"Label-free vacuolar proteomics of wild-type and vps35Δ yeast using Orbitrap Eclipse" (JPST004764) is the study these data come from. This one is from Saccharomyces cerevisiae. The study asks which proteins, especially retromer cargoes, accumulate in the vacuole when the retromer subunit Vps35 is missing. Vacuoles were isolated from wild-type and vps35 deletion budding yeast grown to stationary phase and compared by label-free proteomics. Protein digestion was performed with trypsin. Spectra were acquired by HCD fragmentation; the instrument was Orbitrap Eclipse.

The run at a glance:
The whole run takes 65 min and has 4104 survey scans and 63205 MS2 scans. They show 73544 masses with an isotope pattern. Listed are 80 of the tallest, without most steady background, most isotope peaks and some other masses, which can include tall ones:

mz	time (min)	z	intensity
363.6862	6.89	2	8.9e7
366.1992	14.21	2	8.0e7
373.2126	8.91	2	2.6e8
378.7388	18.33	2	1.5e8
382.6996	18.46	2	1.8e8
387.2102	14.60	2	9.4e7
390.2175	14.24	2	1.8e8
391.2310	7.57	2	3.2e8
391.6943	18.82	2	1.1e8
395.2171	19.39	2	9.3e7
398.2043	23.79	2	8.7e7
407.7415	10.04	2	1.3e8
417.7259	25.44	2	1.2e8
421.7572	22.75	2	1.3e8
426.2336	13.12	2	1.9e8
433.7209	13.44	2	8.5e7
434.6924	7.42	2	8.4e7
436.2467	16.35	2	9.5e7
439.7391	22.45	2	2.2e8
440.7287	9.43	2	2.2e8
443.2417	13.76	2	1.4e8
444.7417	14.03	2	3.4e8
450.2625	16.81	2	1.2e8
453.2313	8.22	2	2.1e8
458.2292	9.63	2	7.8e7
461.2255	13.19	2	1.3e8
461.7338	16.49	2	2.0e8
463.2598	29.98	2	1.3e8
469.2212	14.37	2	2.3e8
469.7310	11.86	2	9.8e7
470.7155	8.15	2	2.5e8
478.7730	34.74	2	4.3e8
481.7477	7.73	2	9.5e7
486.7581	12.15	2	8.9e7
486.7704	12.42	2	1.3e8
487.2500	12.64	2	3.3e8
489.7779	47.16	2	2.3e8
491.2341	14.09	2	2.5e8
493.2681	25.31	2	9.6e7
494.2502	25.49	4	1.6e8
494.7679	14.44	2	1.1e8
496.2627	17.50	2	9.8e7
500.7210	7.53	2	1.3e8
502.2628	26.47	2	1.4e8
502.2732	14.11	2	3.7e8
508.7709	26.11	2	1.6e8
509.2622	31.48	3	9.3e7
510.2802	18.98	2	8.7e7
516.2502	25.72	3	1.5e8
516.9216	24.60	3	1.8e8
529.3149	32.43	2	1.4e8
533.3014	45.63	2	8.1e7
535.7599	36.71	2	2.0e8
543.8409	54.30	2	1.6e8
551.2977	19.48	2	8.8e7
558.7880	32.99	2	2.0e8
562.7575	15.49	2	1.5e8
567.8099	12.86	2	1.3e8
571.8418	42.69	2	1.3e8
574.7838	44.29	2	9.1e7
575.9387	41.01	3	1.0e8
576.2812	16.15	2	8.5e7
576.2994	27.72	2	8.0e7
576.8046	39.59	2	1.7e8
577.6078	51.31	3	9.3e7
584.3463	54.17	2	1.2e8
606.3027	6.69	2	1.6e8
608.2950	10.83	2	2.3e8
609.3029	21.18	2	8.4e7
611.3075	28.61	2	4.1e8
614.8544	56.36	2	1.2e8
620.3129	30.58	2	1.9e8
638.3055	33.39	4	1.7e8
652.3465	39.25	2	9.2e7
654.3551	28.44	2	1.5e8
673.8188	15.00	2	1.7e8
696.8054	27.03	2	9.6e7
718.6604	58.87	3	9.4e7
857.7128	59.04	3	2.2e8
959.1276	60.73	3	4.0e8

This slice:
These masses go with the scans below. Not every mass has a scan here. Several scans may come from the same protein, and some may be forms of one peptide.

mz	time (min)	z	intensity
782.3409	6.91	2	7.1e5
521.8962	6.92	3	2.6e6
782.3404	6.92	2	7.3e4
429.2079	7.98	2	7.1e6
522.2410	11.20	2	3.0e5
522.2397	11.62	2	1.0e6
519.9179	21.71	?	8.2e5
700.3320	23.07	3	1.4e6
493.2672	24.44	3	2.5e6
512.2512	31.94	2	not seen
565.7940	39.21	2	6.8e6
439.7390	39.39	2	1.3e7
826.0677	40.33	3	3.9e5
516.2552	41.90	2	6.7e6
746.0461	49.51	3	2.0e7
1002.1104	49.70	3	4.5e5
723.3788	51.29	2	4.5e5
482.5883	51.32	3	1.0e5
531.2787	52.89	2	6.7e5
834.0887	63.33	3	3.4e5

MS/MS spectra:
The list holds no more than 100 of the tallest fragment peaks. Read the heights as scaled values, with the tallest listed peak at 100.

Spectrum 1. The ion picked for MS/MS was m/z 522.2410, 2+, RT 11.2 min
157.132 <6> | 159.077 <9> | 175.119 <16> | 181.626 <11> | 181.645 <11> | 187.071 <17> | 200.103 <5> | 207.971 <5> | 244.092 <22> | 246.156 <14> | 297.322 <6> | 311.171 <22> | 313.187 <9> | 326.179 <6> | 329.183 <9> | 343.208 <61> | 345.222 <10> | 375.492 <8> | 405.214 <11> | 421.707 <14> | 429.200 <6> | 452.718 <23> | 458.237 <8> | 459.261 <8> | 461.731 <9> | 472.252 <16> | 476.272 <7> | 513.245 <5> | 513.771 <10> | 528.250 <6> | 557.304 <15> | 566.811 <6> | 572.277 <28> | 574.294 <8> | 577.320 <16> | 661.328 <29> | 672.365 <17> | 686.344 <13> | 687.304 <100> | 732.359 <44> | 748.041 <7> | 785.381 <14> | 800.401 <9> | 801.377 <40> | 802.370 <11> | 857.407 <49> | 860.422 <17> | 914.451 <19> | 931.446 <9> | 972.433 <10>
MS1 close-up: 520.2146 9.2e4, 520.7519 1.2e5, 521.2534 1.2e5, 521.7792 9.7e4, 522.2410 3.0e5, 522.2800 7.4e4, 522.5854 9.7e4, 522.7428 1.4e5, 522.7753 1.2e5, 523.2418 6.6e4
Peaks accounted for:
159.077	a(2)
175.119	y(1)
187.071	b(2)
244.092	b(3)
246.156	y(2)
326.179	y(3)-NH3
343.208	y(3)
458.237	y(4)
572.277	y(5)
687.304	y(6)
857.407	y(8)
972.433	y(9)
Likeliest peptide: AN(deam)GLDNDPAR
Posterior probability: 98%

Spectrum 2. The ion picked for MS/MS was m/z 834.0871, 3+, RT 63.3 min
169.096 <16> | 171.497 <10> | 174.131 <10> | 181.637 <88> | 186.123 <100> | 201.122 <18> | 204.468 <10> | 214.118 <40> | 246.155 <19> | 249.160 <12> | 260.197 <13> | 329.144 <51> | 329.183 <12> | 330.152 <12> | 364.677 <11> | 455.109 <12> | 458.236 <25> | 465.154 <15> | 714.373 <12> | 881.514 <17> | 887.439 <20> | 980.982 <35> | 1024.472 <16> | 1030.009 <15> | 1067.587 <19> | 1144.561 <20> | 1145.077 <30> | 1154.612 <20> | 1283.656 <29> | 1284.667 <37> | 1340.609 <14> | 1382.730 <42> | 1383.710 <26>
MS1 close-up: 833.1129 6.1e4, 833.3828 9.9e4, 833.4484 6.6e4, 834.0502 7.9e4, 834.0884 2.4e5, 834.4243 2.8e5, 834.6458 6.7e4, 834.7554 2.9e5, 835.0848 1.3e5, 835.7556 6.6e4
Peaks accounted for:
186.123	a(2)
214.118	b(2)
260.197	y(2)
329.144	b(3)
881.514	y(7)
1030.009	y(17)++
1067.587	y(8)
1154.612	y(9)
1283.656	y(10)
1284.667	y(10) isotope
1382.730	y(11)
Likeliest peptide: NVDIVDSMMLVESWHEELLLK
Posterior probability: 90%

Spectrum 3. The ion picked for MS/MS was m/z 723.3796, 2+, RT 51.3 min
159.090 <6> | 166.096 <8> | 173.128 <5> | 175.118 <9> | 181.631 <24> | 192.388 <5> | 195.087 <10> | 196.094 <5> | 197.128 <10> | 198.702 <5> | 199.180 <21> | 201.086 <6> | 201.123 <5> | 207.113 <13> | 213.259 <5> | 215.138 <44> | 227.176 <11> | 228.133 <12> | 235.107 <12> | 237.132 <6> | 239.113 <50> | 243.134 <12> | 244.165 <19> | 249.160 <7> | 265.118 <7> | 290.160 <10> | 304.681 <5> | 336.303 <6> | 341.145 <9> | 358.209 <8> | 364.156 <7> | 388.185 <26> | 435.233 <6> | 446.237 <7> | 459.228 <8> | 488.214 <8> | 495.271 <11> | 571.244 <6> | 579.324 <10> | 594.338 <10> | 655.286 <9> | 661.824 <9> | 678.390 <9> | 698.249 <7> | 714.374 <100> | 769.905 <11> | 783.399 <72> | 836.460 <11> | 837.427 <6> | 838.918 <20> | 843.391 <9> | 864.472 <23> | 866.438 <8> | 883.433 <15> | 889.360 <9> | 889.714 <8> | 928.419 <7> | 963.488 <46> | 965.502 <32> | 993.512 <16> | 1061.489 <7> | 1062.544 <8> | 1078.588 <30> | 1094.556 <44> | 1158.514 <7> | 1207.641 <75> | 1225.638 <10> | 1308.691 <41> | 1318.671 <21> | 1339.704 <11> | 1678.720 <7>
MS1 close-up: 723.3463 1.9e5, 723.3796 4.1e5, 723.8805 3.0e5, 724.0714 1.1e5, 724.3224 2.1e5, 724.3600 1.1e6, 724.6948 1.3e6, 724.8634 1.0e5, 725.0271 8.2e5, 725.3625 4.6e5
Peaks accounted for:
159.090	immonium W
175.118	y(1)
239.113	b(2)
435.233	b(4)-H2O
579.324	y(5)
678.390	y(6)
714.374	prec-H2O++
864.472	y(7)
993.512	y(8)
1094.556	y(9)
1207.641	y(10)
1308.691	y(11)
Likeliest peptide: HTLTEWVSIGFR
Posterior probability: 99%

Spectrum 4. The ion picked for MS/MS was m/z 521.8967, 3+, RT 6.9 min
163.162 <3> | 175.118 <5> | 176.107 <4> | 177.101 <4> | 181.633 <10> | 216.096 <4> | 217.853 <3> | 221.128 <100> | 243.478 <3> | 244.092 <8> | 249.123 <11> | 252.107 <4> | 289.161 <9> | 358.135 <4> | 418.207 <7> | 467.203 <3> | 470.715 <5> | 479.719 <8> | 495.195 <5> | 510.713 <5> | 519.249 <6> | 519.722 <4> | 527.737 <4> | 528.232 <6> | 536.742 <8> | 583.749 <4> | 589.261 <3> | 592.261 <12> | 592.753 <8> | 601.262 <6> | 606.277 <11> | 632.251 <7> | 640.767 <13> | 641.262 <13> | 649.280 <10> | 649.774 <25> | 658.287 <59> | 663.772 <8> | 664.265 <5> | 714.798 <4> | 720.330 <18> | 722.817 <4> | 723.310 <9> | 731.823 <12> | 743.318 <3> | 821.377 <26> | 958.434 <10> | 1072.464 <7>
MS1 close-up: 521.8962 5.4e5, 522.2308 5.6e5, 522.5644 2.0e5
Peaks accounted for:
175.118	y(1)
216.096	int. TN
221.128	a(2)
244.092	int. NE
249.123	b(2)
252.107	int. NH
289.161	y(2)
358.135	int. NEN
418.207	y(3)
467.203	int. NHTN
470.715	y(8)-H2O++
479.719	y(8)++
495.195	int. NENH
519.249	y(4)
527.737	y(9)-H2O++
528.232	y(9)-NH3++
536.742	y(9)++
589.261	y(5)-NH3
592.261	y(10)-H2O++
592.753	y(10)-NH3++
601.262	y(10)++
606.277	y(5)
649.280	y(11)-H2O++
649.774	y(11)-NH3++
658.287	y(11)++
720.330	y(6)
722.817	y(12)-H2O++
723.310	y(12)-NH3++
731.823	y(12)++
743.318	b(6)
821.377	y(7)
958.434	y(8)
1072.464	y(9)
Likeliest peptide: TFNENHTNSTENR
Posterior probability: 99%

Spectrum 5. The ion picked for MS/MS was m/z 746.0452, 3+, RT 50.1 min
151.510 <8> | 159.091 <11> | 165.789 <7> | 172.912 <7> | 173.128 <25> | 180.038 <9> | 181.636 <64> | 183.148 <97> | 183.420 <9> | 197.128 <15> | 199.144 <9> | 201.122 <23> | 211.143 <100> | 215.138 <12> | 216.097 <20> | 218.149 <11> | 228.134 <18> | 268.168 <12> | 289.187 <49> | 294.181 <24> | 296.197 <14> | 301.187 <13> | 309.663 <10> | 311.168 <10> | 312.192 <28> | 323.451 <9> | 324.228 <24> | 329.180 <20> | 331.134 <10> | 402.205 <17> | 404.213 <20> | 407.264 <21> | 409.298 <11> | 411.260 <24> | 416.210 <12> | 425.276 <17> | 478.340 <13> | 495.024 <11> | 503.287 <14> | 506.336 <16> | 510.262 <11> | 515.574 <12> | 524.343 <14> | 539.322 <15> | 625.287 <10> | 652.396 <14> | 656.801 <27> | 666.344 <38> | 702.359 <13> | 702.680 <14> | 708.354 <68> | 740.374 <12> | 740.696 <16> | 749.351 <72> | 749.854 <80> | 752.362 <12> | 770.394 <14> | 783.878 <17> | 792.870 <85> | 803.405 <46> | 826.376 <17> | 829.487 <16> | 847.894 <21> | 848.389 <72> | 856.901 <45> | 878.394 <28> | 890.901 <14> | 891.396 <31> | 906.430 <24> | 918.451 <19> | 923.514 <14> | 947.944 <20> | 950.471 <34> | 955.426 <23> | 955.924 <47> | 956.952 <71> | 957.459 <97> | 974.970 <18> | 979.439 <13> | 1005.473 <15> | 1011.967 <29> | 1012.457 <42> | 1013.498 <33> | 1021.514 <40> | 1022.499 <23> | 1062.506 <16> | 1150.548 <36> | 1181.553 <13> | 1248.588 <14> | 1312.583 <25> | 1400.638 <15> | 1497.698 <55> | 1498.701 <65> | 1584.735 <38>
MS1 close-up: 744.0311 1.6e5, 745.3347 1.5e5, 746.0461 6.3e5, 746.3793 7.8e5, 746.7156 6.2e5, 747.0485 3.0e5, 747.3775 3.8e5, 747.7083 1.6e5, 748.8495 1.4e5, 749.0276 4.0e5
Peaks accounted for:
183.148	a(2)
197.128	int. IT-H2O
201.122	y(2)-NH3
211.143	b(2)
215.138	int. IT
216.097	int. QS
218.149	y(2)
228.134	int. VQ
289.187	y(3)
294.181	int. PIT-H2O
312.192	int. PIT
324.228	b(3)
329.180	int. TVQ
402.205	y(7)++
404.213	y(4)
407.264	b(4)-H2O
411.260	int. PITV
416.210	int. TVQS
425.276	b(4)
503.287	y(5)
506.336	b(5)-H2O
524.343	b(5)
539.322	int. PITVQ
652.396	b(6)
666.344	y(6)
708.354	y(19)+++
740.374	prec-NH3+++
749.351	y(13)++
749.854	y(13)++ isotope
792.870	y(14)++
803.405	y(7)
847.894	y(15)-H2O++
848.389	y(15)-NH3++
856.901	y(15)++
906.430	y(16)++
923.514	b(9)
947.944	y(17)-H2O++
950.471	y(8)
956.952	y(17)++
957.459	y(17)++ isotope
1013.498	y(18)++
1021.514	y(9)
1150.548	y(10)
1400.638	y(12)
1497.698	y(13)
1498.701	y(13) isotope
1584.735	y(14)
Likeliest peptide: LPITVQSPSYEAFHYVDAAK
Posterior probability: 99%

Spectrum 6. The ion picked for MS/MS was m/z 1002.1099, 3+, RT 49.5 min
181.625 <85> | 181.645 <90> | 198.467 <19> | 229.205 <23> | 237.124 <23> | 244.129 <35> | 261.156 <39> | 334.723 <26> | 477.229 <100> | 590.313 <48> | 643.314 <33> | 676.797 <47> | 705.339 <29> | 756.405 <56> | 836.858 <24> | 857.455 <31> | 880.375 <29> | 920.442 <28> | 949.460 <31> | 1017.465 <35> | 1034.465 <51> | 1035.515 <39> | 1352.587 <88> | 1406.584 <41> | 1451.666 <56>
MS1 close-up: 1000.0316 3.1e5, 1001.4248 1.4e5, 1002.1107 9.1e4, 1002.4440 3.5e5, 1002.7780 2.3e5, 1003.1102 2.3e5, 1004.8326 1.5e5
Peaks accounted for:
237.124	a(2)
244.129	y(2)-NH3
261.156	y(2)
477.229	y(4)
590.313	y(5)
643.314	b(5)
676.797	b(11)++
705.339	y(6)
756.405	b(6)
857.455	b(7)
920.442	y(8)
1017.465	b(8)
1034.465	y(9)
1352.587	b(11)
1406.584	y(12)
1451.666	b(12)
Likeliest peptide: TYQLHITC(cam)YGDVFDQENNTDLSENK
Posterior probability: 99%

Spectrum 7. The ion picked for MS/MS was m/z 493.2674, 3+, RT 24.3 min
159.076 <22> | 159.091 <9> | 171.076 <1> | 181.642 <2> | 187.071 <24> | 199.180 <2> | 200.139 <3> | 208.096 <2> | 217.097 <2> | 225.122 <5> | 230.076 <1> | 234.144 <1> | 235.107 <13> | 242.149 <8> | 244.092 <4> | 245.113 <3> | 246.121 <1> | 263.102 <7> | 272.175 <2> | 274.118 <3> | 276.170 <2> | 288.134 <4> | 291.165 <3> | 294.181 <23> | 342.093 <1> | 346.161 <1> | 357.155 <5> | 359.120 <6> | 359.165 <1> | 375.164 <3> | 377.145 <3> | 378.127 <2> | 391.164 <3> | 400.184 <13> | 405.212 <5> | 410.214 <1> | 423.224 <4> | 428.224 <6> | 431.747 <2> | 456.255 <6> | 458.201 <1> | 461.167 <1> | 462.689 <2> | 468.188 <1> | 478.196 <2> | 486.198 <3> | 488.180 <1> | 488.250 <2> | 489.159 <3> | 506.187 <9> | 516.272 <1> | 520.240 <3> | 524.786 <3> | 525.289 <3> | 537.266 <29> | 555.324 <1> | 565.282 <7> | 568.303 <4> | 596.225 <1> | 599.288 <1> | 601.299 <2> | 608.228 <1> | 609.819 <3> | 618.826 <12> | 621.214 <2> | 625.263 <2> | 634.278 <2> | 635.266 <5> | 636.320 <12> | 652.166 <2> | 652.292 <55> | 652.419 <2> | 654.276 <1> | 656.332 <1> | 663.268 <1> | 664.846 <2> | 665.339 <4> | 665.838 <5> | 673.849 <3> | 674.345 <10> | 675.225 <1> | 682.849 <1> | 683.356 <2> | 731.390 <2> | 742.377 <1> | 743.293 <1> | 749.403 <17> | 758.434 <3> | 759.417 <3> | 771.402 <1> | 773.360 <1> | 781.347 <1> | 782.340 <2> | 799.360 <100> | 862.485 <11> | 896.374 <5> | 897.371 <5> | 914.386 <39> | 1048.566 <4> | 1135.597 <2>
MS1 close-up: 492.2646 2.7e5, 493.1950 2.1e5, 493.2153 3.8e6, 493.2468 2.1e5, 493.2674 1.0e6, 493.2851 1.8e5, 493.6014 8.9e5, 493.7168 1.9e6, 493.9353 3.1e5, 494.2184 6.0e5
Peaks accounted for:
159.091	immonium W
225.122	b(2)-NH3
234.144	y(2)
242.149	b(2)
291.165	y(3)
346.161	int. AHH
357.155	int. TSW-H2O
375.164	int. TSW
410.214	y(4)-H2O
428.224	y(4)
431.747	y(8)++
488.250	int. TSWL
516.272	y(9)-NH3++
524.786	y(9)++
525.289	y(9)++ isotope
565.282	y(5)
568.303	y(10)++
609.819	y(11)-H2O++
618.826	y(11)++
636.320	y(6)
673.849	y(12)-H2O++
674.345	y(12)-NH3++
682.849	y(12)++
683.356	y(12)++ isotope
731.390	y(7)-H2O
749.403	y(7)
862.485	y(8)
1048.566	y(9)
1135.597	y(10)
Likeliest peptide: LQTSWLLAHHGSK
Posterior probability: 99%

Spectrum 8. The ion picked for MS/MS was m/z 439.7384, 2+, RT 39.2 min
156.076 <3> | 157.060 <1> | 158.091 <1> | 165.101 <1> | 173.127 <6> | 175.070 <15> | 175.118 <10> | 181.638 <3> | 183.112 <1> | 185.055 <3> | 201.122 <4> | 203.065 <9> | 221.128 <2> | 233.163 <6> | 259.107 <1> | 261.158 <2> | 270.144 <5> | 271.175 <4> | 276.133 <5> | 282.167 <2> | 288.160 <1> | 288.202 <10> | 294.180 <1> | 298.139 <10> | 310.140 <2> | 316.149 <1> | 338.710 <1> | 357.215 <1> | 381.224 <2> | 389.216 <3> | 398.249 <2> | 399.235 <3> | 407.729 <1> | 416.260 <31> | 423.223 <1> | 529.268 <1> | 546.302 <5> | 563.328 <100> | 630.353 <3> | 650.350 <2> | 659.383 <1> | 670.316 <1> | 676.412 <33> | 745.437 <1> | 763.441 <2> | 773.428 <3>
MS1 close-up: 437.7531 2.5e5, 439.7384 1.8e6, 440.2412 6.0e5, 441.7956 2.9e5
Peaks accounted for:
158.091	y(1)-NH3
173.127	int. SL-CO
175.070	a(2)
175.118	y(1)
183.112	int. SL-H2O
185.055	b(2)-H2O
201.122	int. SL
203.065	b(2)
233.163	int. LF-CO
261.158	int. LF
271.175	y(2)-NH3
276.133	int. FQ
282.167	y(4)++
288.202	y(2)
298.139	b(3)-H2O
316.149	b(3)
338.710	y(5)++
389.216	int. LFQ
398.249	y(3)-H2O
399.235	y(3)-NH3
416.260	y(3)
546.302	y(4)-NH3
563.328	y(4)
659.383	y(5)-NH3
676.412	y(5)
745.437	y(6)-H2O
763.441	y(6)
Likeliest peptide: DSLFQIR
Posterior probability: 99%

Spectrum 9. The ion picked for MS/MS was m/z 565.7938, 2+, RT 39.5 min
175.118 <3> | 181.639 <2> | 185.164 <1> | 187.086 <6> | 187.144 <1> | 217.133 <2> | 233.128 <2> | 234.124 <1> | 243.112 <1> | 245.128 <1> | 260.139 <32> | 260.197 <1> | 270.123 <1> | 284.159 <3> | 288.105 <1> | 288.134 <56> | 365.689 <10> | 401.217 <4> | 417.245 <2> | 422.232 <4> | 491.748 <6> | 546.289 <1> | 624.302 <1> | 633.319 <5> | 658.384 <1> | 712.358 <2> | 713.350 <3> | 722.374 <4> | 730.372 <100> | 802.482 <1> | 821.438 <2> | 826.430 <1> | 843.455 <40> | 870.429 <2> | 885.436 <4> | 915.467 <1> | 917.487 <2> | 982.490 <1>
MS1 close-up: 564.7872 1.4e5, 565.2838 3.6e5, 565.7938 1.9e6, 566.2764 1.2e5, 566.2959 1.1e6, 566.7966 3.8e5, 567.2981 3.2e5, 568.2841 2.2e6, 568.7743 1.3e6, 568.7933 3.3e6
Peaks accounted for:
175.118	y(1)
260.139	a(2)
270.123	b(2)-H2O
288.134	b(2)
365.689	y(6)++
401.217	b(3)
417.245	y(3)
422.232	y(7)++
546.289	y(4)
633.319	y(5)
712.358	y(6)-H2O
713.350	y(6)-NH3
730.372	y(6)
826.430	y(7)-NH3
843.455	y(7)
Likeliest peptide: TWLPSEIER
Posterior probability: 99%

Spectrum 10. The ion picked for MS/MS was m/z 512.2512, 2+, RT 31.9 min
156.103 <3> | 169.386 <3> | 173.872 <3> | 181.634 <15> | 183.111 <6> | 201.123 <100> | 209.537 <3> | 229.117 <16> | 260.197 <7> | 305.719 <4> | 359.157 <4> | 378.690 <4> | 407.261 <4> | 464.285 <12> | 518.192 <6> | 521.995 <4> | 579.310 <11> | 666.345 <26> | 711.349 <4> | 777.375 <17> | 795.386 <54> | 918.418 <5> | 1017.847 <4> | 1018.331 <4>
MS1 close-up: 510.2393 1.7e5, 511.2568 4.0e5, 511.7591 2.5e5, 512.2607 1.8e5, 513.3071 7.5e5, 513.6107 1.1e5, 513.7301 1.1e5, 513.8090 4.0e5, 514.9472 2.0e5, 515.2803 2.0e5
Peaks accounted for:
201.123	a(2)
229.117	b(2)
260.197	y(2)
407.261	y(3)
464.285	y(4)
579.310	y(5)
666.345	y(6)
777.375	y(7)-H2O
795.386	y(7)
Likeliest peptide: DIESDGFIK
Posterior probability: 99%

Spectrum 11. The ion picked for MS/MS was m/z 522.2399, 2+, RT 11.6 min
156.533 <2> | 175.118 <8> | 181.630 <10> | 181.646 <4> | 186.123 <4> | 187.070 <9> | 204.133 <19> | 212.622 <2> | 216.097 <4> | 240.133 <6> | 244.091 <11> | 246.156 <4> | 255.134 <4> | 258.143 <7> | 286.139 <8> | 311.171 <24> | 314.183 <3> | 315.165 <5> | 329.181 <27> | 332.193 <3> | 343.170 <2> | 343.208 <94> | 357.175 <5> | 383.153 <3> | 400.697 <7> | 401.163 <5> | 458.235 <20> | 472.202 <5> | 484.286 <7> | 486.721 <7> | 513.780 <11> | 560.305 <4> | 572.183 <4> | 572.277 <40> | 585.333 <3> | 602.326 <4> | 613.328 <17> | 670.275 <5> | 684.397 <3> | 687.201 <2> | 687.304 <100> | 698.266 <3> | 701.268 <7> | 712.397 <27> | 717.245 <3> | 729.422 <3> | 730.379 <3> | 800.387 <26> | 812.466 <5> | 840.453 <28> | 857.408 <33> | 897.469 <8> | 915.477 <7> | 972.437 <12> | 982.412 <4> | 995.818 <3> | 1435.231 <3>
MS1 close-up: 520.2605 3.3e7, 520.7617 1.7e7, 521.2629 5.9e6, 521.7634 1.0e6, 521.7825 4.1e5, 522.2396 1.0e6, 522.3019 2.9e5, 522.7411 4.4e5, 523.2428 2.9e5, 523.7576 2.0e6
The same precursor as scan 1 and at about the same time. The peaks in common include scan 1's y(1), y(2), y(3), y(4), y(5), y(6), y(8) and y(9).
Peaks accounted for:
175.118	y(1)
187.070	b(2)
216.097	a(3)
244.091	b(3)
246.156	y(2)
286.139	int. N(deam)GL
329.181	a(4)
343.208	y(3)
357.175	b(4)
400.697	y(7)++
401.163	int. N(deam)GLD
458.235	y(4)
472.202	b(5)
486.721	y(9)++
572.277	y(5)
670.275	y(6)-NH3
687.304	y(6)
701.268	b(7)
800.387	y(7)
857.408	y(8)
972.437	y(9)
Likeliest peptide: AN(deam)GLDNDPAR
Posterior probability: 99%

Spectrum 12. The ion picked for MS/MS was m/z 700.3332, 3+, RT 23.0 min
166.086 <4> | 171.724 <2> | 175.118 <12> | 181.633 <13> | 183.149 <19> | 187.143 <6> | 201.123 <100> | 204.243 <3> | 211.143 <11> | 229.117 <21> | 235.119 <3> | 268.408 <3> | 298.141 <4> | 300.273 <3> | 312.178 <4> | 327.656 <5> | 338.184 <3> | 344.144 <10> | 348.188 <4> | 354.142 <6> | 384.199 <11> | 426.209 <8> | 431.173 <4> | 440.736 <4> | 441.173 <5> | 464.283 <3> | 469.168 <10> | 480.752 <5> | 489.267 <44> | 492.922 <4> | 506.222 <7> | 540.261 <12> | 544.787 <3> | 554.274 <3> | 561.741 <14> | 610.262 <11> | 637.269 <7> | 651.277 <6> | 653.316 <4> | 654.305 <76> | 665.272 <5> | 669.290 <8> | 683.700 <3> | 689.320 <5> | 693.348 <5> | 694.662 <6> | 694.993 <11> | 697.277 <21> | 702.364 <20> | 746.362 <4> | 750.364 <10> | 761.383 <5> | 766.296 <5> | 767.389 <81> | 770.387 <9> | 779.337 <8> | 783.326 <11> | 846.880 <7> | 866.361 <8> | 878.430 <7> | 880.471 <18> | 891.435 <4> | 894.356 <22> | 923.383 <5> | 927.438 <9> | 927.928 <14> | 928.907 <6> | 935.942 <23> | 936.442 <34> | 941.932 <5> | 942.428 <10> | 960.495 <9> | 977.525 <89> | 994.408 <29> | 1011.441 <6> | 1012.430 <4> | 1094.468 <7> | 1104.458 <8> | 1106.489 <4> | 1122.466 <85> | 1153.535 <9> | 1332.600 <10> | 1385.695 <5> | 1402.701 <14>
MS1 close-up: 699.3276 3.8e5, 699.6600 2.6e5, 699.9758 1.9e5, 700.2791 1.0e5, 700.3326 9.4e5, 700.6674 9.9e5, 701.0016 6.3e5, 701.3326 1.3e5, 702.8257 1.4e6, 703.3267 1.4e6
Peaks accounted for:
175.118	y(1)
183.149	int. PL-CO
201.123	a(2)
211.143	int. PL
229.117	b(2)
235.119	int. HP
298.141	int. PEA
312.178	y(2)
327.656	y(5)++
344.144	b(3)
354.142	int. SEH
384.199	y(6)++
431.173	b(4)
440.736	y(7)++
469.168	int. DSEH
480.752	y(8)-NH3++
489.267	y(8)++
540.261	y(4)
544.787	y(9)-NH3++
561.741	b(10)++
610.262	b(11)++
654.305	y(5)
693.348	y(12)-NH3++
694.662	prec-NH3+++
694.993	prec-NH3+++ isotope
697.277	b(6)
750.364	y(6)-NH3
761.383	y(13)-H2O++
767.389	y(6)
770.387	y(13)++
878.430	y(15)++
880.471	y(7)
927.438	y(16)-NH3++
935.942	y(16)++
936.442	y(16)++ isotope
960.495	y(8)-NH3
977.525	y(8)
994.408	b(9)
1094.468	a(10)
1104.458	b(10)-H2O
1122.466	b(10)
1332.600	b(12)
1385.695	y(12)-NH3
1402.701	y(12)
Likeliest peptide: DIDSEHPEAQPLLNNNHR
Posterior probability: 99%

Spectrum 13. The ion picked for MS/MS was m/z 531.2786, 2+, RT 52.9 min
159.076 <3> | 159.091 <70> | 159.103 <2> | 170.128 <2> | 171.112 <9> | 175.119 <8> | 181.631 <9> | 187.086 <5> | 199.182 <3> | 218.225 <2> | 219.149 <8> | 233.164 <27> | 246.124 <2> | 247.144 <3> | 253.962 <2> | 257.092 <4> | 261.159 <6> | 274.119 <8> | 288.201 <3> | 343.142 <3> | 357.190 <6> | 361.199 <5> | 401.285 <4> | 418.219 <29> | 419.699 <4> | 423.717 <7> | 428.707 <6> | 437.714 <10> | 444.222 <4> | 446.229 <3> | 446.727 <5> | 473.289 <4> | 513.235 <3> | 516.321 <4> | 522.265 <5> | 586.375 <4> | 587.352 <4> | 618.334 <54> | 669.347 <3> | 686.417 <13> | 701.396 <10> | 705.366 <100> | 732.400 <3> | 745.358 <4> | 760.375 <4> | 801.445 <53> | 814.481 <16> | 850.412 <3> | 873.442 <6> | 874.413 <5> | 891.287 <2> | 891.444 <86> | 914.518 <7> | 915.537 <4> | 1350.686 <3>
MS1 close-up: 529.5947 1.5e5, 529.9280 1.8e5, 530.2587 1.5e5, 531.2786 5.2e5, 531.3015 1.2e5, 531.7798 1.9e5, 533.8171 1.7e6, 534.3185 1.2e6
Peaks accounted for:
159.091	immonium W
171.112	b(2)
175.119	y(1)
246.124	int. WS-CO
274.119	int. WS
357.190	b(3)
361.199	y(2)
418.219	y(3)
437.714	y(7)-NH3++
444.222	b(4)
446.229	y(7)++
618.334	y(5)
705.366	y(6)
873.442	y(7)-H2O
874.413	y(7)-NH3
891.444	y(7)
Likeliest peptide: GIWSSLGWR
Posterior probability: 99%

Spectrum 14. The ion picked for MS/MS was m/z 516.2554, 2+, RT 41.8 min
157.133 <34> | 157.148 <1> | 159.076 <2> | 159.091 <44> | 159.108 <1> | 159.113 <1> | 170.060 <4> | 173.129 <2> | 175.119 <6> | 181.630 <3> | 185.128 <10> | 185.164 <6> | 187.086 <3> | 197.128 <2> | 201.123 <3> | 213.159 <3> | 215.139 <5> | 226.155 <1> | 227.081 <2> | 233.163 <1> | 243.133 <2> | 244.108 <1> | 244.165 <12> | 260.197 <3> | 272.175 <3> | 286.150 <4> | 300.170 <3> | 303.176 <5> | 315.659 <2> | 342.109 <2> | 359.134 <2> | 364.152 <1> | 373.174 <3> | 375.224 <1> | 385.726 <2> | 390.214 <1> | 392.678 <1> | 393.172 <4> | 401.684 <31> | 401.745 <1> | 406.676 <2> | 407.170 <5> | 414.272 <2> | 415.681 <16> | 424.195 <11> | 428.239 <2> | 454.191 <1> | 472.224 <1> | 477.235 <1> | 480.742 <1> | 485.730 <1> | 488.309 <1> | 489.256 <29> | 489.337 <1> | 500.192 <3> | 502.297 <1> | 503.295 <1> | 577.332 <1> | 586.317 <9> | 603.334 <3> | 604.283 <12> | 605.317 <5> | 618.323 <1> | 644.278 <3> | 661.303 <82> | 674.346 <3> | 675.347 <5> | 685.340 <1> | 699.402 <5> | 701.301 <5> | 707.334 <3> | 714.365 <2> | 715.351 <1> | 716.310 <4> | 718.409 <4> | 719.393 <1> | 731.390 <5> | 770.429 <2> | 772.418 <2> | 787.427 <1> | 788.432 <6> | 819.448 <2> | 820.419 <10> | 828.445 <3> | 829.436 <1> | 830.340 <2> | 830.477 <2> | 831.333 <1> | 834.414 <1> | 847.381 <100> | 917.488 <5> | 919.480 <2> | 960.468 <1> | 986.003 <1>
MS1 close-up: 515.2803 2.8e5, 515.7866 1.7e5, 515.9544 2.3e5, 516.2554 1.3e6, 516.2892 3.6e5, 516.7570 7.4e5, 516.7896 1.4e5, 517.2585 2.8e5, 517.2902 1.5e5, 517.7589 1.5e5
Peaks accounted for:
157.133	a(2)
159.091	immonium W
175.119	y(1)
185.128	b(2)
244.108	int. WG
272.175	int. LW-CO
286.150	y(2)-NH3
300.170	int. LW
303.176	y(2)
359.134	int. WGD
415.681	y(6)-NH3++
424.195	y(6)++
480.742	y(7)++
489.256	y(3)
604.283	y(4)
644.278	y(5)-NH3
661.303	y(5)
847.381	y(6)
960.468	y(7)
Likeliest peptide: ALWGDWQR
Posterior probability: 99%

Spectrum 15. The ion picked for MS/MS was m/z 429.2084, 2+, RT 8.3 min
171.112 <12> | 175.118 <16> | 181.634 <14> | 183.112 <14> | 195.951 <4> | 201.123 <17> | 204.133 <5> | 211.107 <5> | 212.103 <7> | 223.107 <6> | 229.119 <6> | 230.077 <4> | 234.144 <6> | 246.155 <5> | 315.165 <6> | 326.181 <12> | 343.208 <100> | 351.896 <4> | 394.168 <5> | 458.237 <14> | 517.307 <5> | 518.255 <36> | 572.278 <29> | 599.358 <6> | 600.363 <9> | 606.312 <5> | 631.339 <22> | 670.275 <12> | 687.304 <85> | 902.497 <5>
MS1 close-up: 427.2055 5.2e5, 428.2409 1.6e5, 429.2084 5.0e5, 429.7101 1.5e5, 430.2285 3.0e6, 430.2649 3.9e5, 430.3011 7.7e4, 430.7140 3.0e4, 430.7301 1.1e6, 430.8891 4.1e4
Against scan 11, this peptide measures about 186.06 Da lighter. Shared peaks include that scan's y(1), y(2), y(3), y(4), y(5) and y(6). Moved by the same mass: scan 11's b(4) to 171.112 (b(2) here).
Peaks accounted for:
171.112	b(2)
175.118	y(1)
201.123	int. LD-CO
229.119	int. LD
230.077	int. DN
246.155	y(2)
326.181	y(3)-NH3
343.208	y(3)
458.237	y(4)
572.278	y(5)
670.275	y(6)-NH3
687.304	y(6)
Likeliest peptide: GLDNDPAR
Posterior probability: 99%

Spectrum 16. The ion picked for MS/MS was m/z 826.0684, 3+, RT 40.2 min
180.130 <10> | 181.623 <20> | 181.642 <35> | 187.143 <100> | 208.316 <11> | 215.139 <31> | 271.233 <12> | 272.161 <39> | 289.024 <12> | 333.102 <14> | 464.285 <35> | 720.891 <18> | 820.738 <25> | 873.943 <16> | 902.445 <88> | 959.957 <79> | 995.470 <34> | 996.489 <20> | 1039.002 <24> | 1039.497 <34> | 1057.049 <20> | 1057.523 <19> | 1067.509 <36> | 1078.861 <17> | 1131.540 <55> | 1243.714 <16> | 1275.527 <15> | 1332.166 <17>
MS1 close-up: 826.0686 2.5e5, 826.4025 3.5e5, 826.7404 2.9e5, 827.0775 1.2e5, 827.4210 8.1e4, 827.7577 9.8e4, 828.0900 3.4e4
Peaks accounted for:
187.143	a(2)
215.139	b(2)
272.161	b(3)
464.285	y(4)
873.943	y(16)++
902.445	y(17)++
959.957	y(18)++
995.470	y(19)++
1039.002	y(20)++
1039.497	y(20)++ isotope
1067.509	y(21)++
1131.540	y(23)++
Likeliest peptide: TLGAGSAN(deam)GPAVNEGRDIESDGFIK
Posterior probability: 90%

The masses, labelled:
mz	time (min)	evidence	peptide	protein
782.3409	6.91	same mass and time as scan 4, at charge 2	TFNENHTNSTENR	YNL115C (or a close relative)
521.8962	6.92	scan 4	TFNENHTNSTENR	YNL115C (or a close relative)
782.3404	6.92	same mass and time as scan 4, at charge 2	TFNENHTNSTENR	YNL115C (or a close relative)
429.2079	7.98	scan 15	GLDNDPAR	YNL115C (or a close relative)
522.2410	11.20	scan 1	AN(deam)GLDNDPAR	YNL115C (or a close relative)
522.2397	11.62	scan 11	AN(deam)GLDNDPAR	YNL115C (or a close relative)
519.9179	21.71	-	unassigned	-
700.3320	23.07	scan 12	DIDSEHPEAQPLLNNNHR	YNL115C (or a close relative)
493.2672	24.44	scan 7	LQTSWLLAHHGSK	YNL115C (or a close relative)
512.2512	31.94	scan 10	DIESDGFIK	YNL115C (or a close relative)
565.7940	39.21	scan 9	TWLPSEIER	YNL115C (or a close relative)
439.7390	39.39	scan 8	DSLFQIR	YNL115C (or a close relative)
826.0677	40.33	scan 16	TLGAGSAN(deam)GPAVNEGRDIESDGFIK	YNL115C (or a close relative)
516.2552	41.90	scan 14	ALWGDWQR	YNL115C (or a close relative)
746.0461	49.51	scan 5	LPITVQSPSYEAFHYVDAAK	YNL115C (or a close relative)
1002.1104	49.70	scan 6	TYQLHITC(cam)YGDVFDQENNTDLSENK	YNL115C (or a close relative)
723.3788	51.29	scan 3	HTLTEWVSIGFR	YNL115C (or a close relative)
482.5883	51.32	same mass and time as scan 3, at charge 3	HTLTEWVSIGFR	YNL115C (or a close relative)
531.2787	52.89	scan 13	GIWSSLGWR	YNL115C (or a close relative)
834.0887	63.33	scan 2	NVDIVDSMMLVESWHEELLLK	YNL115C (or a close relative)

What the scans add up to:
- Scans 1, 2, 3, 4, 5, 6, 7, 8, 9, 10, 11, 12, 13, 14, 15 and 16: 15 peptides of Uncharacterized vacuolar membrane protein YNL115C (YNL115C, P53925). These scans cover residues 3-12, 19-68, 223-235, 258-269, 301-345, 439-459, 492-500, 510-531 and 589-596 of its 644 residues. Each could also come from a close relative.